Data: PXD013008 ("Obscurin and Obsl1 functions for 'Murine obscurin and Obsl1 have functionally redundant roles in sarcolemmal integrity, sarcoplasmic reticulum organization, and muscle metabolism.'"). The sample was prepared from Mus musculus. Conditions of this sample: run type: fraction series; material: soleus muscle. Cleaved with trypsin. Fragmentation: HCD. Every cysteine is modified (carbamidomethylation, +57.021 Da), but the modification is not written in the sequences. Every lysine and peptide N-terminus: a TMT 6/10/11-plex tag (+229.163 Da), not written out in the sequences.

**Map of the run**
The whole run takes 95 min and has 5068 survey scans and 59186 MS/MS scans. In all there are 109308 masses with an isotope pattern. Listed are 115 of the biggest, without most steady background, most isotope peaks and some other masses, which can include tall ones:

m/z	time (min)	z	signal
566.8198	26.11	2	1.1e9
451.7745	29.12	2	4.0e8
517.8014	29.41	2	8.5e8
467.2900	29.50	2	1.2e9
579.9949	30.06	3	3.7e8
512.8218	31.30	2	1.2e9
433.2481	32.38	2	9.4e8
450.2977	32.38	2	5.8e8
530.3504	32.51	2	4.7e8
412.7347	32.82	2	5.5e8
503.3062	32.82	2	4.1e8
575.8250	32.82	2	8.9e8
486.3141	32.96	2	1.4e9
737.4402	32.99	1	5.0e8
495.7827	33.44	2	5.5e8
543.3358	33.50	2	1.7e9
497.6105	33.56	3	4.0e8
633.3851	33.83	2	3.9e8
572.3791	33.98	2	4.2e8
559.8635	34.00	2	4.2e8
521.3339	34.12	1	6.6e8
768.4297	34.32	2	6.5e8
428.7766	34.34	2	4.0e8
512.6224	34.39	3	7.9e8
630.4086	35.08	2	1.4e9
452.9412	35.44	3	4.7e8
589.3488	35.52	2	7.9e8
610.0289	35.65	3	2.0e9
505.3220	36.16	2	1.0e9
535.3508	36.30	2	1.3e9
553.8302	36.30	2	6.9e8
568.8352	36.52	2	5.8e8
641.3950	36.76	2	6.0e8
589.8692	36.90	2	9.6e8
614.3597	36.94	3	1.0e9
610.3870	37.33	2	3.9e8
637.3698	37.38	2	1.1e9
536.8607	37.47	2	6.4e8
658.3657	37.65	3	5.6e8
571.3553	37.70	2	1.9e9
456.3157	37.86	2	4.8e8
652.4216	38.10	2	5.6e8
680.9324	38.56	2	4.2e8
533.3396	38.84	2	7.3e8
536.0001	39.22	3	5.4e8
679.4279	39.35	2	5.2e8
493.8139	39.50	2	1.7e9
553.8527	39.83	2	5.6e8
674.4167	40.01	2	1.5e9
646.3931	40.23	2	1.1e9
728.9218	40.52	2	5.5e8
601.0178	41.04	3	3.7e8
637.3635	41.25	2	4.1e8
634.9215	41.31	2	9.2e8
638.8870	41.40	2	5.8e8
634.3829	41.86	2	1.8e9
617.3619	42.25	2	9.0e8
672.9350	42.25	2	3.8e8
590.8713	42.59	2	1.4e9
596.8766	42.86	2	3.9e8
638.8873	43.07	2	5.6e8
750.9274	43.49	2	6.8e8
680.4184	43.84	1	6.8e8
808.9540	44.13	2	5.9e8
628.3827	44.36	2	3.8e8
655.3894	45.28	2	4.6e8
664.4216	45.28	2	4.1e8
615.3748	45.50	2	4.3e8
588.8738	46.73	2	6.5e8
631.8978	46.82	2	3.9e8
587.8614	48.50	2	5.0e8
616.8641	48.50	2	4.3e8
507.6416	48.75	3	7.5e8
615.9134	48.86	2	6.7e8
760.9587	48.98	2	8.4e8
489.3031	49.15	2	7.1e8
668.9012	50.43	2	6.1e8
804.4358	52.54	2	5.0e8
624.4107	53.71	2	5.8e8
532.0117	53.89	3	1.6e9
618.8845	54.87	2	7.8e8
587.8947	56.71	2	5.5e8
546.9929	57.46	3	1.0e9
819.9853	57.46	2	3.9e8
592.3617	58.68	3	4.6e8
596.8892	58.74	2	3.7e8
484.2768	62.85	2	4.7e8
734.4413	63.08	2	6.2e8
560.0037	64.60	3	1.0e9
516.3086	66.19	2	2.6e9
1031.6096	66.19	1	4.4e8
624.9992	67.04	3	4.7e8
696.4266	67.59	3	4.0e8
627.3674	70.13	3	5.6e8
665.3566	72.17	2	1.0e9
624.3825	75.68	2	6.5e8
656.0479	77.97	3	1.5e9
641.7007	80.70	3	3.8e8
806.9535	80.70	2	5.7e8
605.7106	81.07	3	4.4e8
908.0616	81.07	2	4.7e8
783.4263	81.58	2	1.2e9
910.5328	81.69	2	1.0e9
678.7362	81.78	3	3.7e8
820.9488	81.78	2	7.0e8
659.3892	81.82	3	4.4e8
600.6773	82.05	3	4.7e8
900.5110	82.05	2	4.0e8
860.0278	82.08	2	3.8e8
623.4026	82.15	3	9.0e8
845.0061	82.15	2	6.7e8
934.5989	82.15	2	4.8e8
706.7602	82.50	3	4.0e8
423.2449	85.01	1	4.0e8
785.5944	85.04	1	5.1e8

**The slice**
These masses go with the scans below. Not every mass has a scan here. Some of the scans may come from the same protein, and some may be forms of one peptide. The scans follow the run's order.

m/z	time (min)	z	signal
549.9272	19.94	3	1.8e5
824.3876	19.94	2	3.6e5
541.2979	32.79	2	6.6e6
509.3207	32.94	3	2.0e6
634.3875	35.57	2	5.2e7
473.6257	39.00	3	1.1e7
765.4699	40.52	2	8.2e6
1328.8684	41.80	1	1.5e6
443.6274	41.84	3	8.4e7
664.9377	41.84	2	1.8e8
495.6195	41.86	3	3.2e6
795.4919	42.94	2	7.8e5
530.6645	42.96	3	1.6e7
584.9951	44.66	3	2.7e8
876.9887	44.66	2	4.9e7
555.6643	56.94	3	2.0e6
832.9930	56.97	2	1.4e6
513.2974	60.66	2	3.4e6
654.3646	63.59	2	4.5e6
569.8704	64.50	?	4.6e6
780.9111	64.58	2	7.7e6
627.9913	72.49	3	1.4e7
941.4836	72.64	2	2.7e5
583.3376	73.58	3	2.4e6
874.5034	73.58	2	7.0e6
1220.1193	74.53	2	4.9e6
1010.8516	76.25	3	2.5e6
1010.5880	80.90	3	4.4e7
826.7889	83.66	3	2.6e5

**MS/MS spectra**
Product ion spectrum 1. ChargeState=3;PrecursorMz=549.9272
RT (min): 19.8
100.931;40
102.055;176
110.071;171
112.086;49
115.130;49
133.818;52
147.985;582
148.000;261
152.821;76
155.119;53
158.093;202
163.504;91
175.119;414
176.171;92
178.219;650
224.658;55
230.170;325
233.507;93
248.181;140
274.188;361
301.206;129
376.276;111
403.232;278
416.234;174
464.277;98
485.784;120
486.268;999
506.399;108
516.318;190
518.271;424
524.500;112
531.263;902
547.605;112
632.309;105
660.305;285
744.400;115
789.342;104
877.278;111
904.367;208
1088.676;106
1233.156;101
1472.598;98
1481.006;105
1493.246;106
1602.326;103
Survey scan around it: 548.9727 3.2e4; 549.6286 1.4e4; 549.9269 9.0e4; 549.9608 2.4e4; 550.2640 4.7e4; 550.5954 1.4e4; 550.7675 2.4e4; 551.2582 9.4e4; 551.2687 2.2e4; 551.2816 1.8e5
Possible peptides:
  GEDEEDNNLEVR (0.99)
Source protein: Dolichyl-diphosphooligosaccharide--protein glycosyltransferase subunit 1 (Rpn1, Q91YQ5)
Explained peaks: 102.055 is immonium E | 112.086 is immonium R-NH3 | 158.093 is y1-NH3 | 175.119 is y1 | 230.170 is intact tag | 274.188 is y2 | 403.232 is y3 | 416.234 is b2 | 516.318 is y4 | 531.263 is b3 | 632.309 is a4 | 660.305 is b4 | 744.400 is y6 | 789.342 is b5 | 904.367 is b6

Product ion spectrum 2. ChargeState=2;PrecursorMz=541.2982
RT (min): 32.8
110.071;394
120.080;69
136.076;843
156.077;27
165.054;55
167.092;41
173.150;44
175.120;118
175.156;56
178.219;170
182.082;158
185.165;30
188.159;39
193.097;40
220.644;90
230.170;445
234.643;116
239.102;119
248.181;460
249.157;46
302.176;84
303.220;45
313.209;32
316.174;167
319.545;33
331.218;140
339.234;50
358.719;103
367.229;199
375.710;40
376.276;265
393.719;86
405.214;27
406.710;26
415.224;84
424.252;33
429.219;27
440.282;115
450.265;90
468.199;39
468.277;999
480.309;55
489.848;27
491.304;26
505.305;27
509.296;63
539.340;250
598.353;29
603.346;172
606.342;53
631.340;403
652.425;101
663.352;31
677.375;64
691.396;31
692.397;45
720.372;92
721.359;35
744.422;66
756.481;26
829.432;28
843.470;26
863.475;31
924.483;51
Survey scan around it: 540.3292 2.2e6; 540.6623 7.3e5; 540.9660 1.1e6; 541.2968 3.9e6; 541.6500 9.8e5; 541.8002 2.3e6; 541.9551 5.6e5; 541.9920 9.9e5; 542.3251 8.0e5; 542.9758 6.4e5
Possible peptides:
  THYIVGY (0.98)
Source protein: Dolichyl-diphosphooligosaccharide--protein glycosyltransferase subunit 1 (Rpn1, Q91YQ5)
Explained peaks: 110.071 is immonium H | 136.076 is immonium Y | 182.082 is y1 | 230.170 is intact tag | 239.102 is y2 | 303.220 is a1 | 331.218 is b1 | 440.282 is a2 | 450.265 is b2-H2O | 468.277 is b2 | 603.346 is a3 | 631.340 is b3 | 744.422 is b4

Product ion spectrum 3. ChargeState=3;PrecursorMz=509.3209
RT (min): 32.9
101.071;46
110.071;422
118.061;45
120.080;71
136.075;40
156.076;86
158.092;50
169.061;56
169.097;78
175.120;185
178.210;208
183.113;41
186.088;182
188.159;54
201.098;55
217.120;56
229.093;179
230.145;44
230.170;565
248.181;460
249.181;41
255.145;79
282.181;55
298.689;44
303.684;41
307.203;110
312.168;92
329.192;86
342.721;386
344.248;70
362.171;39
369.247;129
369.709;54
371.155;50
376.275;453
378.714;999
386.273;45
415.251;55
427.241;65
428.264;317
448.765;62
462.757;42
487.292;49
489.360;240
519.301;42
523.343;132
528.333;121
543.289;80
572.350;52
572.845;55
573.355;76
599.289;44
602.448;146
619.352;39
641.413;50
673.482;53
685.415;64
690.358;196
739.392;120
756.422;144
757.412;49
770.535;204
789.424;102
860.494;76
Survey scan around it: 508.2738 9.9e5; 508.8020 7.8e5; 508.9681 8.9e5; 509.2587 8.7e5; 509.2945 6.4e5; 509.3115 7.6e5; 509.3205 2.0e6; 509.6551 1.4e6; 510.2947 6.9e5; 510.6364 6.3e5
Possible peptides:
  RPGTDPALLK (0.99)
Source protein: Translation initiation factor IF-2, mitochondrial (Mtif2, Q91YJ5)
Explained peaks: 230.170 is intact tag | 282.181 is int. PAL | 369.709 is b5-H2O²⁺ | 371.155 is int. PGTD | 376.275 is y1 | 378.714 is b5²⁺ | 386.273 is b1 | 427.241 is b6²⁺ | 462.757 is b7²⁺ | 489.360 is y2 | 519.301 is b8²⁺ | 602.448 is y3 | 673.482 is y4 | 739.392 is b5-NH3 | 756.422 is b5 | 770.535 is y5

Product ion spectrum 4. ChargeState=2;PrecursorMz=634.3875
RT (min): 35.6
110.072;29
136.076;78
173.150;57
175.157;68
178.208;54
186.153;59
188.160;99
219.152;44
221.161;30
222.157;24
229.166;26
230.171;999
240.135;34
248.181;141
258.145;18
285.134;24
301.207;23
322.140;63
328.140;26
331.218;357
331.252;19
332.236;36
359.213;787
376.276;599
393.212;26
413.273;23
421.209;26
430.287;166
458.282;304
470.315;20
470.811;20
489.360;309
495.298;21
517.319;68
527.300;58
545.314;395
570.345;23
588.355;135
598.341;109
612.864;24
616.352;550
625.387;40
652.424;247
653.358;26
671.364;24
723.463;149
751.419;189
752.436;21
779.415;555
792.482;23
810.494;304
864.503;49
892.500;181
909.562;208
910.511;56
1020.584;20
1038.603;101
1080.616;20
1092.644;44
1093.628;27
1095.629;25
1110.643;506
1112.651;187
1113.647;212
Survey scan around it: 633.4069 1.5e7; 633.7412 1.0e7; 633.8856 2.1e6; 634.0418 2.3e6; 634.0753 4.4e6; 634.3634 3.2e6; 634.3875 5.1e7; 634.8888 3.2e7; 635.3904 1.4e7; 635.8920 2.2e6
Possible peptides:
  EVSAYIK (0.99)
Source protein: Elongation factor 1-alpha 2 (Eef1a2, P62631)
Explained peaks: 136.076 is immonium Y | 230.171 is intact tag | 240.135 is int. VSA-H2O | 258.145 is int. VSA | 322.140 is int. SAY | 331.218 is a1 | 359.213 is b1 | 376.276 is y1 | 421.209 is int. VSAY | 430.287 is a2 | 458.282 is b2 | 489.360 is y2 | 517.319 is a3 | 527.300 is b3-H2O | 545.314 is b3 | 588.355 is a4 | 598.341 is b4-H2O | 616.352 is b4 | 625.387 is precursor-H2O²⁺ | 652.424 is y3 | 723.463 is y4 | 751.419 is a5 | 779.415 is b5 | 792.482 is y5-H2O | 810.494 is y5 | 864.503 is a6 | 892.500 is b6 | 909.562 is y6

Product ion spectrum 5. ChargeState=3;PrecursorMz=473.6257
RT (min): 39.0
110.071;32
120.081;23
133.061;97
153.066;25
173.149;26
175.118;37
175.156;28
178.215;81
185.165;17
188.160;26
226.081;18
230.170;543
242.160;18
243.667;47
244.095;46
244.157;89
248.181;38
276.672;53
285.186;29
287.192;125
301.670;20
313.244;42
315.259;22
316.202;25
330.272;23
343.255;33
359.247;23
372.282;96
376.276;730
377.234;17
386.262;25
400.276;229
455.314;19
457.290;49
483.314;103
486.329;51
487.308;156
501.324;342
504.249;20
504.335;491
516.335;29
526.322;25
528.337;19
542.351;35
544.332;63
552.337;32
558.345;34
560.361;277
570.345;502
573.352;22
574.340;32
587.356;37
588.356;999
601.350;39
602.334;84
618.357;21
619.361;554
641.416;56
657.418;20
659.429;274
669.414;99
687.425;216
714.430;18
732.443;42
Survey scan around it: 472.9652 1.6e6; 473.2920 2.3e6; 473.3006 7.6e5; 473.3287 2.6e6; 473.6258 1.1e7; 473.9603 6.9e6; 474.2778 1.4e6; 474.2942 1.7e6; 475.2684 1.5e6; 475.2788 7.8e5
Possible peptides:
  GITSVLDQK (0.50)
  GITVSLDQK (0.25)
  something else (0.25)
Explained peaks under the best match: 230.170 is intact tag | 244.095 is int. DQ | 244.157 is y2-NH3²⁺ | 287.192 is b1 | 301.670 is y3-NH3²⁺ | 359.247 is y1-NH3 | 372.282 is a2 | 376.276 is y1 | 400.276 is b2 | 483.314 is b3-H2O | 487.308 is y2-NH3 | 501.324 is b3 | 504.335 is y2 | 560.361 is a4 | 570.345 is b4-H2O | 588.356 is b4 | 601.350 is y3-H2O | 602.334 is y3-NH3 | 619.361 is y3 | 659.429 is a5 | 669.414 is b5-H2O | 687.425 is b5 | 714.430 is y4-H2O | 732.443 is y4

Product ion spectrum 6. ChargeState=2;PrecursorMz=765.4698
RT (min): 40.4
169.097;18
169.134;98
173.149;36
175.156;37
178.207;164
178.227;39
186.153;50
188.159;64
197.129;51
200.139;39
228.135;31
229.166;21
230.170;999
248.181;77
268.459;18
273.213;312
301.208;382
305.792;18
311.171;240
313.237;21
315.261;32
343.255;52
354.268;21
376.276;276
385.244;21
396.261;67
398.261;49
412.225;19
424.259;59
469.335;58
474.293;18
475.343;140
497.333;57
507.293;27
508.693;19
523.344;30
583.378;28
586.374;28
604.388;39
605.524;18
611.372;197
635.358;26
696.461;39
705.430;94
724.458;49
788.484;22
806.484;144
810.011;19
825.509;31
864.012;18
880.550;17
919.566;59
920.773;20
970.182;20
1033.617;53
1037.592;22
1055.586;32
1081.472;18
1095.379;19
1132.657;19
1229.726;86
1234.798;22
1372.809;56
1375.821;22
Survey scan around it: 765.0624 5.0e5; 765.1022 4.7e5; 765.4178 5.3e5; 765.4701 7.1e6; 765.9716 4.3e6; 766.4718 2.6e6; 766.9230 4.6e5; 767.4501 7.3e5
Possible peptides:
  APVNITTEVK (0.99)
Source protein: Elongation factor 1-alpha 2 (Eef1a2, P62631)
Explained peaks: 169.134 is int. PV-CO | 197.129 is int. PV | 200.139 is int. NI-CO | 228.135 is int. NI | 230.170 is intact tag | 273.213 is a1 | 301.208 is b1 | 311.171 is int. PVN | 376.276 is y1 | 398.261 is b2 | 424.259 is int. PVNI | 469.335 is a3 | 475.343 is y2 | 497.333 is b3 | 583.378 is a4 | 586.374 is y3-H2O | 604.388 is y3 | 611.372 is b4 | 696.461 is a5 | 705.430 is y4 | 724.458 is b5 | 788.484 is y5-H2O | 806.484 is y5 | 825.509 is b6 | 919.566 is y6 | 1033.617 is y7 | 1037.592 is b8-H2O | 1055.586 is b8 | 1132.657 is y8 | 1229.726 is y9

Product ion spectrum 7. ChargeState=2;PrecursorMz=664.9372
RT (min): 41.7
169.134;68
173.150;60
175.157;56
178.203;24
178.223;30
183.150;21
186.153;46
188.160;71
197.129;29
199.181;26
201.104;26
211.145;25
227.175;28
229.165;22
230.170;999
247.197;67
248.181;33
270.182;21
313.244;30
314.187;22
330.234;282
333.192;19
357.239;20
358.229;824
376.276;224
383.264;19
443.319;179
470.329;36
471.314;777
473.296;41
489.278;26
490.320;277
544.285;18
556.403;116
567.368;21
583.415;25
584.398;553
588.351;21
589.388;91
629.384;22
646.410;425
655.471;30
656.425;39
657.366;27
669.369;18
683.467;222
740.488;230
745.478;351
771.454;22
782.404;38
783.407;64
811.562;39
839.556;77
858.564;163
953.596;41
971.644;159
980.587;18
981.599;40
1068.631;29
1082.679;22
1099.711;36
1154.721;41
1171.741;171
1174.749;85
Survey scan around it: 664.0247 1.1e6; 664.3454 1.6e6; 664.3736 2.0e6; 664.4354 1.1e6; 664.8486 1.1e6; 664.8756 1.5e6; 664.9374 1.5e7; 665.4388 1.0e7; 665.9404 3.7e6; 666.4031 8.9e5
Possible peptides:
  QLIVGVNK (0.98)
Source protein: Elongation factor 1-alpha 2 (Eef1a2, P62631) (or a close relative)
Explained peaks: 199.181 is int. LI-CO | 227.175 is int. LI | 230.170 is intact tag | 270.182 is int. IVG | 330.234 is a1 | 358.229 is b1 | 376.276 is y1 | 383.264 is int. LIVG | 443.319 is a2 | 471.314 is b2 | 473.296 is y2-NH3 | 490.320 is y2 | 556.403 is a3 | 567.368 is b3-NH3 | 584.398 is b3 | 589.388 is y3 | 629.384 is y4-NH3 | 646.410 is y4 | 655.471 is a4 | 656.425 is precursor-NH3²⁺ | 683.467 is b4 | 740.488 is b5 | 745.478 is y5 | 811.562 is a6 | 839.556 is b6 | 858.564 is y6 | 953.596 is b7 | 971.644 is y7

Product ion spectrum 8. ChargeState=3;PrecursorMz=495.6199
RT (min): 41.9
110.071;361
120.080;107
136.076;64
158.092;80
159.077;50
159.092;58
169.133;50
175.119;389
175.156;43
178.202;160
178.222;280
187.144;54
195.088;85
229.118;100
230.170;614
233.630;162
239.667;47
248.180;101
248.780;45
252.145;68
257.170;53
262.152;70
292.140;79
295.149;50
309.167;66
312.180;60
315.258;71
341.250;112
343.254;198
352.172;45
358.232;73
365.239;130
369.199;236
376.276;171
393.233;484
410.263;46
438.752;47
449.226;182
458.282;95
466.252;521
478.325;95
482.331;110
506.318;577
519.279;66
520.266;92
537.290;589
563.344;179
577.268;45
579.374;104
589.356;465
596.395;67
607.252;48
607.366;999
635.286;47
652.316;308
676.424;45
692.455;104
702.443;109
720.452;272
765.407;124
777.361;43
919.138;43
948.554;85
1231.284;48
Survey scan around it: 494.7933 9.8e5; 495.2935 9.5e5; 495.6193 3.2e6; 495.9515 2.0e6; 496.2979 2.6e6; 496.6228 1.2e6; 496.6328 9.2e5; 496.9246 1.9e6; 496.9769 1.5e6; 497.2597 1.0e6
Possible peptides:
  YITIIDAPGHR (0.99)
Source protein: Elongation factor 1-alpha 2 (Eef1a2, P62631)
Explained peaks: 110.071 is immonium H | 136.076 is immonium Y | 158.092 is y1-NH3 | 175.119 is y1 | 195.088 is int. GH | 229.118 is int. ID | 230.170 is intact tag | 233.630 is y4²⁺ | 292.140 is int. PGH | 295.149 is y2-NH3 | 312.180 is y2 | 352.172 is y3-NH3 | 365.239 is a1 | 369.199 is y3 | 393.233 is b1 | 449.226 is y4-NH3 | 466.252 is y4 | 478.325 is a2 | 506.318 is b2 | 520.266 is y5-NH3 | 537.290 is y5 | 579.374 is a3 | 589.356 is b3-H2O | 607.366 is b3 | 635.286 is y6-NH3 | 652.316 is y6 | 692.455 is a4 | 702.443 is b4-H2O | 720.452 is b4 | 765.407 is y7 | 948.554 is b6

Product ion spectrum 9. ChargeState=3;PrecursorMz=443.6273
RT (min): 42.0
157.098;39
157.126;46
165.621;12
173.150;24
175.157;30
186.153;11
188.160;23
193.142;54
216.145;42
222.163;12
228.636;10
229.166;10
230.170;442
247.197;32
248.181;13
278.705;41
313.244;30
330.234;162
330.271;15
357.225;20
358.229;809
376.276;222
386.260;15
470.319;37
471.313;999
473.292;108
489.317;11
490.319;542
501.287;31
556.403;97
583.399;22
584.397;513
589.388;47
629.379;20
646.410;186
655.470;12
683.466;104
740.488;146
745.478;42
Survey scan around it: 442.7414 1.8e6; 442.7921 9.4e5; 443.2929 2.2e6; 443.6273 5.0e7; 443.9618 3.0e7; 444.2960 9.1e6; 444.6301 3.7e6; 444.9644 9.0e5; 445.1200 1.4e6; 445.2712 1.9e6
Same neutral mass as scan 7, in a different charge state and at about the same time. Shared peaks include that scan's b3, b4, b5, y1, y2, y3, y4 and y5.
Possible peptides:
  QLIVGVNK (0.98)
Source protein: Elongation factor 1-alpha 2 (Eef1a2, P62631) (or a close relative)
Explained peaks: 157.098 is int. VG | 230.170 is intact tag | 330.234 is a1 | 358.229 is b1 | 376.276 is y1 | 471.313 is b2 | 473.292 is y2-NH3 | 490.319 is y2 | 556.403 is a3 | 584.397 is b3 | 589.388 is y3 | 629.379 is y4-NH3 | 646.410 is y4 | 655.470 is a4 | 683.466 is b4 | 740.488 is b5 | 745.478 is y5

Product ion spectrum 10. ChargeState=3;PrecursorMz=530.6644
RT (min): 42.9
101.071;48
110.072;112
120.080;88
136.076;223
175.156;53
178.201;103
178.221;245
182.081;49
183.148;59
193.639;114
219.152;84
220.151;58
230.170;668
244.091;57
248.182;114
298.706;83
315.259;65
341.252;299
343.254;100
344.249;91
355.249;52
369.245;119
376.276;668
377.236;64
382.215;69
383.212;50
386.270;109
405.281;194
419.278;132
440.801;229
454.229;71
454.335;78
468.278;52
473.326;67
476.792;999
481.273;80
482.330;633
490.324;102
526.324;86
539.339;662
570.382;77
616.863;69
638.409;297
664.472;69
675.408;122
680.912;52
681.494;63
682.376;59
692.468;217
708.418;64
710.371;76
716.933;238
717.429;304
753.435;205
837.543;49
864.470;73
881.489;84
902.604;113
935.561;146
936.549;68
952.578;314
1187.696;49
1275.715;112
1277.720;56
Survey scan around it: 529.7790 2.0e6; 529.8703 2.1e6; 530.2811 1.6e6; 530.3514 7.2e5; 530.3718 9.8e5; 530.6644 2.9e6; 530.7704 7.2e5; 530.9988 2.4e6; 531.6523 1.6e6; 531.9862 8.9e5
Possible peptides:
  RLPLQDVYK (0.99)
Source protein: Elongation factor 1-alpha 2 (Eef1a2, P62631) (or a close relative)
Explained peaks: 101.071 is immonium Q | 136.076 is immonium Y | 193.639 is b1²⁺ | 230.170 is intact tag | 244.091 is int. QD | 298.706 is b3²⁺ | 355.249 is b4²⁺ | 376.276 is y1 | 386.270 is b1 | 419.278 is b5²⁺ | 454.229 is int. PLQD | 468.278 is b6-NH3²⁺ | 476.792 is b6²⁺ | 482.330 is b2-NH3 | 526.324 is b7²⁺ | 539.339 is y2 | 638.409 is y3 | 692.468 is b4-NH3 | 753.435 is y4 | 837.543 is b5 | 864.470 is y5-NH3 | 881.489 is y5 | 935.561 is b6-NH3 | 952.578 is b6 | 1187.696 is y8-NH3

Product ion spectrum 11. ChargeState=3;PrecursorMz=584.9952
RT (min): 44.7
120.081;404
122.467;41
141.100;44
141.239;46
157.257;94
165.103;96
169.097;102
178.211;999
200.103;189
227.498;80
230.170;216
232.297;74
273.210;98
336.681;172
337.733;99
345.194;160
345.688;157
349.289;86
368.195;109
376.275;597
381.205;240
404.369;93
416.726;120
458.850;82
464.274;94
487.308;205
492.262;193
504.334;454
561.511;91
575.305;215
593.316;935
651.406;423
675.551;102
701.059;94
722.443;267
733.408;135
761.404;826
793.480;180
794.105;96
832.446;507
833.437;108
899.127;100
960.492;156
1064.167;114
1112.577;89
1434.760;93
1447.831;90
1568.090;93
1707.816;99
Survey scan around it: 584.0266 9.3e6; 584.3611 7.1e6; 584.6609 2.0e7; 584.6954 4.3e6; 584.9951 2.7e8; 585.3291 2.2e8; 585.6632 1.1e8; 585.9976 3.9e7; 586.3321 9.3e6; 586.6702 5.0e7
Possible peptides:
  DFTPAAQAAFQK (0.99)
Source protein: Beta-globin (Hbbt1, A8DUK2) (or a close relative)
Explained peaks: 120.081 is immonium F | 169.097 is int. PA | 200.103 is int. AQ | 230.170 is intact tag | 345.194 is b1 | 368.195 is int. PAAQ | 376.275 is y1 | 464.274 is a2 | 487.308 is y2-NH3 | 492.262 is b2 | 504.334 is y2 | 575.305 is b3-H2O | 593.316 is b3 | 651.406 is y3 | 722.443 is y4 | 733.408 is a5 | 761.404 is b5 | 793.480 is y5 | 832.446 is b6 | 960.492 is b7

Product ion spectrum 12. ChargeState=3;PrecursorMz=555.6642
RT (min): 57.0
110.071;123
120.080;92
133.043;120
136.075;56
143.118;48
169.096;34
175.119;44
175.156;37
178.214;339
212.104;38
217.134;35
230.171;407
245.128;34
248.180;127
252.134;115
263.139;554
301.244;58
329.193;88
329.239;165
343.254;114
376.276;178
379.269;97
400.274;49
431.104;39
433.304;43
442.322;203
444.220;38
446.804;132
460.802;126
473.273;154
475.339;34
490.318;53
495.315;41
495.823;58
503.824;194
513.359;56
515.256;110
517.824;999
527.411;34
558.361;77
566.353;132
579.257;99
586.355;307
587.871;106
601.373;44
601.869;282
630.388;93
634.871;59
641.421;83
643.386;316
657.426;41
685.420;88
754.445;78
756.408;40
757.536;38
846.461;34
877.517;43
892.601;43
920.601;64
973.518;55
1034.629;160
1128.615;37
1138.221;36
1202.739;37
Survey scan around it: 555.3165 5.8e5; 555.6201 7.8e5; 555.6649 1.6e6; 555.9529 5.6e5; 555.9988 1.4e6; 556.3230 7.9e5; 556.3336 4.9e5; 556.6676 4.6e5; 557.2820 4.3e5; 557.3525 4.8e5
Possible peptides:
  KIGYNPATVPF (0.98)
Source protein: Elongation factor 1-alpha 2 (Eef1a2, P62631)
Explained peaks: 120.080 is immonium F | 136.075 is immonium Y | 230.171 is intact tag | 245.128 is y2-H2O | 263.139 is y2 | 379.269 is b3²⁺ | 460.802 is b4²⁺ | 517.824 is b5²⁺ | 566.353 is b6²⁺ | 601.869 is b7²⁺ | 643.386 is b8-H2O²⁺ | 757.536 is b3 | 892.601 is a4 | 920.601 is b4 | 1034.629 is b5 | 1202.739 is b7

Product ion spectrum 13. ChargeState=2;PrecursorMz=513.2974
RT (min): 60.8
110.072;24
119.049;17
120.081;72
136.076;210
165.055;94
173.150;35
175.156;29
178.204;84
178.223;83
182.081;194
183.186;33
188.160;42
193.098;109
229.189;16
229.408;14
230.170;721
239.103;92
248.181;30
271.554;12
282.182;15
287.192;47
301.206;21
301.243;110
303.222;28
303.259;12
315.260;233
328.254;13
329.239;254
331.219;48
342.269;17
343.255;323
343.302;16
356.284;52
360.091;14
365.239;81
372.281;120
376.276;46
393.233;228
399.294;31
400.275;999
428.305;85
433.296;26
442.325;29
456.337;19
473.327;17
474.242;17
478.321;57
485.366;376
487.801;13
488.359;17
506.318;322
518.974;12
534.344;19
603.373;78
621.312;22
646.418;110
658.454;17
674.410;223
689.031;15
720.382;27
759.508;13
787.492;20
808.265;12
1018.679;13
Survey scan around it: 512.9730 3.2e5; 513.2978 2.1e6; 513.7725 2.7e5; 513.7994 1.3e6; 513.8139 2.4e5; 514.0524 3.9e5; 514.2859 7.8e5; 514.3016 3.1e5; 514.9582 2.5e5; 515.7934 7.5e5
Possible peptides:
  YLPALGY (0.98)
Source protein: Tyrosine--tRNA ligase, cytoplasmic (Yars1, Q91WQ3)
Explained peaks: 136.076 is immonium Y | 182.081 is y1 | 230.170 is intact tag | 239.103 is y2 | 282.182 is int. LPA | 365.239 is a1 | 393.233 is b1 | 478.321 is a2 | 506.318 is b2 | 603.373 is b3 | 646.418 is a4 | 674.410 is b4 | 787.492 is b5

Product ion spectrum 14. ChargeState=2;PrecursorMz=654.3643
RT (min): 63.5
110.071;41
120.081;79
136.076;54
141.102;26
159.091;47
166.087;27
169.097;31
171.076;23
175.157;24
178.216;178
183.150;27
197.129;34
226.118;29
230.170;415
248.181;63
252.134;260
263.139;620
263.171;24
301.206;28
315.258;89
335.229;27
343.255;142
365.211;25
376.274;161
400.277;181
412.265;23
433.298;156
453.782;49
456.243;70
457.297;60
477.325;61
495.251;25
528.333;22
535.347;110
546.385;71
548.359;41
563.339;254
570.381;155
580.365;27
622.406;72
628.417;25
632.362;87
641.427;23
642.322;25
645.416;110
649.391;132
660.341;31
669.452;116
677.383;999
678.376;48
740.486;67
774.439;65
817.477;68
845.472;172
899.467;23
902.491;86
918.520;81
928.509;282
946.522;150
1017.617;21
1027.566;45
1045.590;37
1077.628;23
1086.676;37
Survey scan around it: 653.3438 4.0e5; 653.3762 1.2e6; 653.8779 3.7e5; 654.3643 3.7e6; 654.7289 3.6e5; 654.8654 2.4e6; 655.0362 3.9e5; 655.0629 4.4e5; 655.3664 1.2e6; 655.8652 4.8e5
Compared with scan 12, this peptide measures about 357.26 Da lighter. The peaks in common include that scan's y2. Moved by the same mass: scan 12's b3 to 400.277 (b2 here), b4 to 563.339 (b3 here), b5 to 677.383 (b4 here), b7 to 845.472 (b6 here).
Possible peptides:
  IGYNPATVPF (0.99)
Source protein: Elongation factor 1-alpha 2 (Eef1a2, P62631)
Explained peaks: 120.081 is immonium F | 136.076 is immonium Y | 141.102 is int. PA-CO | 166.087 is y1 | 169.097 is int. PA | 197.129 is int. VP | 230.170 is intact tag | 263.139 is y2 | 315.258 is a1 | 343.255 is b1 | 400.277 is b2 | 535.347 is a3 | 563.339 is b3 | 649.391 is a4 | 677.383 is b4 | 774.439 is b5 | 817.477 is a6 | 845.472 is b6 | 918.520 is a7 | 928.509 is b7-H2O | 946.522 is b7 | 1045.590 is b8

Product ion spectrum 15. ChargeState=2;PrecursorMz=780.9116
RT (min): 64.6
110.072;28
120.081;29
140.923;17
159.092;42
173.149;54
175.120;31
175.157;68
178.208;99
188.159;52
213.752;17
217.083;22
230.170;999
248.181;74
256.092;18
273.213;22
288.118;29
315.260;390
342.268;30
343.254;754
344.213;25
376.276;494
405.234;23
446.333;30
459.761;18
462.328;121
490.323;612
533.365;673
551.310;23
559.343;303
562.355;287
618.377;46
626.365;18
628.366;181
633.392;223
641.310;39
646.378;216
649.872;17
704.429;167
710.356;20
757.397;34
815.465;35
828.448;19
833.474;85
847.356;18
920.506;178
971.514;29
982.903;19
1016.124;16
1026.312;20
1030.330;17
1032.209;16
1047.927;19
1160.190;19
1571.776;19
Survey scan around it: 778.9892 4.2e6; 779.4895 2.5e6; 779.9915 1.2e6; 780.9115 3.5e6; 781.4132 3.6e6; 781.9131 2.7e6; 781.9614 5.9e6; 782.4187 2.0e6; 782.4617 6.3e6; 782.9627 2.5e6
Possible peptides: none found

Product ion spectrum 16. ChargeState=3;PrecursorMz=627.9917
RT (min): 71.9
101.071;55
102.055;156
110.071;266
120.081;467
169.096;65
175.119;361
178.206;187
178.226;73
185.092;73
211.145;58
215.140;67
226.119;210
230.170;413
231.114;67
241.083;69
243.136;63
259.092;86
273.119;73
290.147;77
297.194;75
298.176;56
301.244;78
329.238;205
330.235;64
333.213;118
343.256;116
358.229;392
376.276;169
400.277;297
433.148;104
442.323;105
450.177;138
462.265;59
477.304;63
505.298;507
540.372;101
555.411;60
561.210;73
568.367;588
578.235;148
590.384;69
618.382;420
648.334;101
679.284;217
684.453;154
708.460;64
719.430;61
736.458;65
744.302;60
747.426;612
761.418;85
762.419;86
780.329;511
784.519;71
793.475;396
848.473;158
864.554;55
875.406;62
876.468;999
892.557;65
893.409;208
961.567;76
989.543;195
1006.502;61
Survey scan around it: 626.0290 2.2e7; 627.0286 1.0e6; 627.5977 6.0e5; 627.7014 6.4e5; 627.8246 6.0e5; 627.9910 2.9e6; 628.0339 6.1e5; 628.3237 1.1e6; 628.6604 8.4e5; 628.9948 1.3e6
Possible peptides:
  QFLEELLTTQCDR (0.99)
Source protein: Myosin regulatory light chain 11 (Myl11, P97457)
Explained peaks: 101.071 is immonium Q | 102.055 is immonium E | 120.081 is immonium F | 175.119 is y1 | 215.140 is int. LT | 230.170 is intact tag | 241.083 is int. EE-H2O | 243.136 is int. LE | 259.092 is int. EE | 273.119 is y2-NH3 | 290.147 is y2 | 330.235 is a1 | 358.229 is b1 | 433.148 is y3-NH3 | 450.177 is y3 | 477.304 is a2 | 505.298 is b2 | 561.210 is y4-NH3 | 578.235 is y4 | 590.384 is a3 | 618.382 is b3 | 679.284 is y5 | 719.430 is a4 | 747.426 is b4 | 780.329 is y6 | 848.473 is a5 | 875.406 is y7-H2O | 876.468 is b5 | 893.409 is y7 | 989.543 is b6 | 1006.502 is y8
Probably co-isolated: LVLEVAQHLGESTVR/3 at m/z 627.37, with 442.323 is b2 | 462.265 is y4 | 555.411 is b3 | 648.334 is y6 | 684.453 is b4 | 761.418 is y7

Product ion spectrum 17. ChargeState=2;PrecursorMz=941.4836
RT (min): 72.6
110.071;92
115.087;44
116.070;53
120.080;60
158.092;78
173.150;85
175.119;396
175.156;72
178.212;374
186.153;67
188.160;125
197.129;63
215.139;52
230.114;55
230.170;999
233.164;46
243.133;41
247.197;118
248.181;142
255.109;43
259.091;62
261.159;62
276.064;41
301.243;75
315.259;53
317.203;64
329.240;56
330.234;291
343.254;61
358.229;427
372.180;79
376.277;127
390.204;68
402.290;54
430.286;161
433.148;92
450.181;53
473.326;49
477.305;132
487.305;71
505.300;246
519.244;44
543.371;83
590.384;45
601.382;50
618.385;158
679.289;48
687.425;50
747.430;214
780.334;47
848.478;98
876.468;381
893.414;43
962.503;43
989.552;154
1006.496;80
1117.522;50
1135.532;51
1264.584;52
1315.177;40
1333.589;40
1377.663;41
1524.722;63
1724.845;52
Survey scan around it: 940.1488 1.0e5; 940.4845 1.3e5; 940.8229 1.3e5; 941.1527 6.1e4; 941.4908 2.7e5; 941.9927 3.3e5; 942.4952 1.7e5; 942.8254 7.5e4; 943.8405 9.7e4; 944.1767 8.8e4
Same neutral mass as scan 16, in a different charge state. Shared peaks include that scan's b5, b6, y1, y3, y5, y6, y7 and y8.
Possible peptides:
  QFLEELLTTQCDR (0.99)
Source protein: Myosin regulatory light chain 11 (Myl11, P97457)
Explained peaks: 120.080 is immonium F | 158.092 is y1-NH3 | 175.119 is y1 | 197.129 is int. LT-H2O | 215.139 is int. LT | 230.114 is int. TQ | 230.170 is intact tag | 233.164 is int. FL-CO | 243.133 is int. LE | 259.091 is int. EE | 261.159 is int. FL | 276.064 is int. CD | 330.234 is a1 | 358.229 is b1 | 372.180 is int. LEE | 390.204 is int. FLE | 433.148 is y3-NH3 | 450.181 is y3 | 477.305 is a2 | 505.300 is b2 | 519.244 is int. FLEE | 590.384 is a3 | 618.385 is b3 | 679.289 is y5 | 747.430 is b4 | 780.334 is y6 | 848.478 is a5 | 876.468 is b5 | 893.414 is y7 | 989.552 is b6 | 1006.496 is y8 | 1117.522 is y9-H2O | 1135.532 is y9 | 1264.584 is y10 | 1377.663 is y11 | 1524.722 is y12

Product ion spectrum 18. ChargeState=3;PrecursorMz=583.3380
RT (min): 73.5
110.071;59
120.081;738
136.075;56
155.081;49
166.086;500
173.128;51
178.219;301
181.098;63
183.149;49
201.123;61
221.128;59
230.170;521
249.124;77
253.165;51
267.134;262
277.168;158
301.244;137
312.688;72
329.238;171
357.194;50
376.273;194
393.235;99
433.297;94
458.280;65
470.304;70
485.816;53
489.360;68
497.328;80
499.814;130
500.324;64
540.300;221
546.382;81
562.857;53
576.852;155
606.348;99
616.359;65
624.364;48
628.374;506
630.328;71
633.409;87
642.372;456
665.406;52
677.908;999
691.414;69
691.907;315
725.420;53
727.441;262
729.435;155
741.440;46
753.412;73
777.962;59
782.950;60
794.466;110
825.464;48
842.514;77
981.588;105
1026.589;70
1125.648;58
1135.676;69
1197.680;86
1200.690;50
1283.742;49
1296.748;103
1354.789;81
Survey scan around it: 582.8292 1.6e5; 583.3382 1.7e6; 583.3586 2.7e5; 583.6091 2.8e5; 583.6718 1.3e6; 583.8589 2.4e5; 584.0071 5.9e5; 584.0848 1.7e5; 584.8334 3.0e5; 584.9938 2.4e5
Possible peptides:
  VETGILRPGMVVTF (0.99)
Source protein: Elongation factor 1-alpha 2 (Eef1a2, P62631)
Explained peaks: 120.081 is immonium F | 166.086 is y1 | 230.170 is intact tag | 249.124 is y2-H2O | 267.134 is y2 | 301.244 is a1 | 329.238 is b1 | 458.280 is b2 | 499.814 is b7²⁺ | 576.852 is b9²⁺ | 642.372 is b10²⁺ | 691.907 is b11²⁺ | 729.435 is b5 | 741.440 is b12²⁺ | 842.514 is b6 | 981.588 is b7-NH3 | 1135.676 is b9-NH3 | 1283.742 is b10

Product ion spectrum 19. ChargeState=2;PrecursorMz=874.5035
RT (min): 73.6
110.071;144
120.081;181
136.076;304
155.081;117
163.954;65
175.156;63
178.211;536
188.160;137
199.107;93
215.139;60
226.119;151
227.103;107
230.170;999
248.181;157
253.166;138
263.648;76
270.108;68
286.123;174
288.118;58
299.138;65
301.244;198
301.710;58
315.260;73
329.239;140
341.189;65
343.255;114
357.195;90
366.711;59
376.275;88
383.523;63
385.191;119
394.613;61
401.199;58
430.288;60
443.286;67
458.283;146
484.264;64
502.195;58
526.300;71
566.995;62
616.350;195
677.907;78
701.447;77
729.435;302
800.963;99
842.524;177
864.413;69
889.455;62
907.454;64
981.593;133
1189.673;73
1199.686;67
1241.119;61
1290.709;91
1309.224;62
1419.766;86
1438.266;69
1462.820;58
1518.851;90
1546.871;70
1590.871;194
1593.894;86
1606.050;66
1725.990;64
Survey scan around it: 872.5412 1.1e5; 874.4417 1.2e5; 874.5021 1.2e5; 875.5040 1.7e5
Same neutral mass as scan 18, at another charge and at about the same time. Shared peaks include scan 18's b1, b2, b5 and b6.
Possible peptides:
  VETGILRPGMVVTF (0.85)
  something else (0.15)
Source protein: Elongation factor 1-alpha 2 (Eef1a2, P62631)
Explained peaks: 120.081 is immonium F | 230.170 is intact tag | 270.108 is int. ETG-H2O | 286.123 is int. PGM | 288.118 is int. ETG | 301.244 is a1 | 329.239 is b1 | 385.191 is int. PGMV | 430.288 is a2 | 458.283 is b2 | 616.350 is b4 | 729.435 is b5 | 842.524 is b6 | 889.455 is y8-NH3 | 981.593 is b7-NH3 | 1189.673 is y11 | 1290.709 is y12 | 1419.766 is y13

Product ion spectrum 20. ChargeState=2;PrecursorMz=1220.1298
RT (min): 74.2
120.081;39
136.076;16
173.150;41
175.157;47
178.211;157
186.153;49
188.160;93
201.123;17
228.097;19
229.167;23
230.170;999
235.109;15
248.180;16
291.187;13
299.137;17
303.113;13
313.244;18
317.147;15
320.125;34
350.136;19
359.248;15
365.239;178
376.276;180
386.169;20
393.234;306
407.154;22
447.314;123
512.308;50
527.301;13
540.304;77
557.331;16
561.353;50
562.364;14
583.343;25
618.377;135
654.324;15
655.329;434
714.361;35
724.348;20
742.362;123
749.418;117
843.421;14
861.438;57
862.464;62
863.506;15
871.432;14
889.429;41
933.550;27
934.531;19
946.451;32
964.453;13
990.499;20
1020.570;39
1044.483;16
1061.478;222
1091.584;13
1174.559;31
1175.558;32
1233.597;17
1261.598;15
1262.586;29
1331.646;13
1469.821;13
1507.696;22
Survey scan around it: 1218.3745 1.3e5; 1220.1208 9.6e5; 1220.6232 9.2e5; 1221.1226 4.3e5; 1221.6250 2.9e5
Possible peptides:
  YFDSFGDLSSASAIMGNAK (0.90)
Source protein: Beta-globin (Hbbt1, A8DUK2)
Explained peaks: 120.081 is immonium F | 136.076 is immonium Y | 201.123 is int. LS | 230.170 is intact tag | 235.109 is int. SF | 303.113 is int. MGN | 317.147 is int. SASA | 320.125 is int. FGD | 350.136 is int. FDS | 359.248 is y1-NH3 | 365.239 is a1 | 376.276 is y1 | 393.234 is b1 | 407.154 is int. DSFG | 447.314 is y2 | 512.308 is a2 | 540.304 is b2 | 561.353 is y3 | 618.377 is y4 | 655.329 is b3 | 714.361 is a4 | 724.348 is b4-H2O | 742.362 is b4 | 749.418 is y5 | 861.438 is a5 | 889.429 is b5 | 946.451 is b6 | 1020.570 is y8 | 1061.478 is b7 | 1174.559 is b8 | 1175.558 is b8 M+1 | 1233.597 is a9 | 1261.598 is b9

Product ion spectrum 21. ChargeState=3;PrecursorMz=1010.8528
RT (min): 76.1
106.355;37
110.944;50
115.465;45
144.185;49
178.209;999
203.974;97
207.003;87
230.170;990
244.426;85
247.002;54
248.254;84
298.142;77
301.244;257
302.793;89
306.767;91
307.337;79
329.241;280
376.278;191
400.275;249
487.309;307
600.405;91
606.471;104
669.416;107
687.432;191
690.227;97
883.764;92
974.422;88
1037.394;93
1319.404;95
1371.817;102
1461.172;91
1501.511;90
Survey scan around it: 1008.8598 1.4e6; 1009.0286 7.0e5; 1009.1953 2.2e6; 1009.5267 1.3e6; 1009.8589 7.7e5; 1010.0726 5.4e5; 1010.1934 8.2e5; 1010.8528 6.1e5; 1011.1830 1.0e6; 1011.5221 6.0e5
Possible peptides: none found

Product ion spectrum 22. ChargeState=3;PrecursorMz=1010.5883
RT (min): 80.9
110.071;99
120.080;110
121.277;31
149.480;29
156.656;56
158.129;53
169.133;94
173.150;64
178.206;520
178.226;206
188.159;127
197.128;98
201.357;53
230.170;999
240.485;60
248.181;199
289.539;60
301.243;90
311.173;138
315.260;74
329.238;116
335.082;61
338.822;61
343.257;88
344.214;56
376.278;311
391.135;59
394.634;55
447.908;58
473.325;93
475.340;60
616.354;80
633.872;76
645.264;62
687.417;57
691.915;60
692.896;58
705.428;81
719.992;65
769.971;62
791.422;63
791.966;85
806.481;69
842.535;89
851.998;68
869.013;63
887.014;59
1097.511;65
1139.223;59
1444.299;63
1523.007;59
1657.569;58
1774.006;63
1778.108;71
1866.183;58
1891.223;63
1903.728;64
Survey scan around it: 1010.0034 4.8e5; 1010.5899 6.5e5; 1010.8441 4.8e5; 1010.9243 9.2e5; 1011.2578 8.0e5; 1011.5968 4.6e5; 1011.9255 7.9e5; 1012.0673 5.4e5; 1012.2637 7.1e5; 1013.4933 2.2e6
Relative to scan 19, the neutral mass is about 1281.75 Da heavier. Recurring here: that scan's b1, b4 and b6.
Possible peptides:
  VETGILRPGMVVTFAPVNITTEVK (0.90)
Source protein: Elongation factor 1-alpha 2 (Eef1a2, P62631)
Explained peaks: 120.080 is immonium F | 230.170 is intact tag | 301.243 is a1 | 311.173 is int. PVN | 329.238 is b1 | 344.214 is y4-H2O²⁺ | 376.278 is y1 | 475.340 is y2 | 616.354 is b4 | 687.417 is y4-H2O | 691.915 is b11²⁺ | 705.428 is y4 | 791.966 is b13²⁺ | 806.481 is y5 | 842.535 is b6

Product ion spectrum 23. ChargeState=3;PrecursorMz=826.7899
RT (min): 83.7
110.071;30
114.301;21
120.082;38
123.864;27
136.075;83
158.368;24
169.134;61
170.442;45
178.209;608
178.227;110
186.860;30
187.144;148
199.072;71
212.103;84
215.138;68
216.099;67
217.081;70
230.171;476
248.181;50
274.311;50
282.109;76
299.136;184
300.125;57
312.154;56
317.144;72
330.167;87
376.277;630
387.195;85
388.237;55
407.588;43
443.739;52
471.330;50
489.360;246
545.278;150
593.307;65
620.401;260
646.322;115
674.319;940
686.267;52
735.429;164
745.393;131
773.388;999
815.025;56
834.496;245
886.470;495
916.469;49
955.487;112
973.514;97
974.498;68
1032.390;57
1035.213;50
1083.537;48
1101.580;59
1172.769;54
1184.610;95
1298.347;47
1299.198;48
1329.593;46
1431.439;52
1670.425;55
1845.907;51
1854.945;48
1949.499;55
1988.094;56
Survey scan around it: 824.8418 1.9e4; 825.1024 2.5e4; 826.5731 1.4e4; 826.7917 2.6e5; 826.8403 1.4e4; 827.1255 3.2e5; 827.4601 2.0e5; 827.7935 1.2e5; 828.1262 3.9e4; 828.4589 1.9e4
Possible peptides:
  DAEEVISQTIDTIVDMIK (0.99)
Source protein: Collagen alpha-1(VI) chain (Col6a1, Q04857)
Explained peaks: 187.144 is int. TI-CO | 199.072 is int. DT-H2O | 215.138 is int. TI | 216.099 is int. SQ | 217.081 is int. DT | 230.171 is intact tag | 299.136 is int. SQT-H2O | 312.154 is int. TID-H2O | 317.144 is int. SQT | 330.167 is int. TID | 376.277 is y1 | 388.237 is a2 | 489.360 is y2 | 545.278 is b3 | 620.401 is y3 | 646.322 is a4 | 674.319 is b4 | 735.429 is y4 | 745.393 is a5 | 773.388 is b5 | 834.496 is y5 | 886.470 is b6 | 955.487 is b7-H2O | 1184.610 is b9-H2O

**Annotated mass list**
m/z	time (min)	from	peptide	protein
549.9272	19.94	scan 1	GEDEEDNNLEVR	Rpn1
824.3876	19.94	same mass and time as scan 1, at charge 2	GEDEEDNNLEVR	Rpn1
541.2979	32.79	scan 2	THYIVGY	Rpn1
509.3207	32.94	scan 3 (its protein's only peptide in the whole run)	RPGTDPALLK	Mtif2 (rests on one peptide)
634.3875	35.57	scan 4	EVSAYIK	Eef1a2
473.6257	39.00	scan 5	GITSVLDQK (only a guess)	-
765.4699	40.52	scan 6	APVNITTEVK	Eef1a2
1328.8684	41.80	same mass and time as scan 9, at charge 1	QLIVGVNK	Eef1a2 (or a close relative)
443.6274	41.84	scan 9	QLIVGVNK	Eef1a2 (or a close relative)
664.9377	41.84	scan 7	QLIVGVNK	Eef1a2 (or a close relative)
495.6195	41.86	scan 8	YITIIDAPGHR	Eef1a2
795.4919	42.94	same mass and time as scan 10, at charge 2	RLPLQDVYK	Eef1a2 (or a close relative)
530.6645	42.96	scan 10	RLPLQDVYK	Eef1a2 (or a close relative)
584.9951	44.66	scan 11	DFTPAAQAAFQK	Hbbt1 (or a close relative)
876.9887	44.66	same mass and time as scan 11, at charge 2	DFTPAAQAAFQK	Hbbt1 (or a close relative)
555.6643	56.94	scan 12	KIGYNPATVPF	Eef1a2
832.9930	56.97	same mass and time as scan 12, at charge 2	KIGYNPATVPF	Eef1a2
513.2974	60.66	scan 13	YLPALGY	Yars1
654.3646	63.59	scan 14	IGYNPATVPF	Eef1a2
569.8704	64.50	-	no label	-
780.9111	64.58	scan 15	no label	-
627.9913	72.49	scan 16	QFLEELLTTQCDR	Myl11
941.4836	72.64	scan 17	QFLEELLTTQCDR	Myl11
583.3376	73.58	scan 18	VETGILRPGMVVTF	Eef1a2
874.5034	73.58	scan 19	VETGILRPGMVVTF	Eef1a2
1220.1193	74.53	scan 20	YFDSFGDLSSASAIMGNAK	Hbbt1
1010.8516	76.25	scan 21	no label	-
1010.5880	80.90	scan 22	VETGILRPGMVVTFAPVNITTEVK	Eef1a2
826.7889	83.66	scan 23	DAEEVISQTIDTIVDMIK	Col6a1

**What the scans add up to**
- Scans 1 and 2: 2 peptides of Dolichyl-diphosphooligosaccharide--protein glycosyltransferase subunit 1 (Rpn1, Q91YQ5). These scans cover residues 91-102 and 329-335 of its 608 residues.
- Scans 4, 6, 7, 8, 9, 10, 12, 14, 18, 19 and 22: 9 peptides of Elongation factor 1-alpha 2 (Eef1a2, P62631). These scans cover residues 86-96, 147-154, 173-190, 247-255 and 267-290 of its 463 residues. 2 of the peptides could also come from a close relative.
- Scans 11 and 20: 2 peptides of Beta-globin (Hbbt1, A8DUK2). These scans cover residues 46-64 and 126-137 of its 151 residues. 1 of the peptides could also come from a close relative.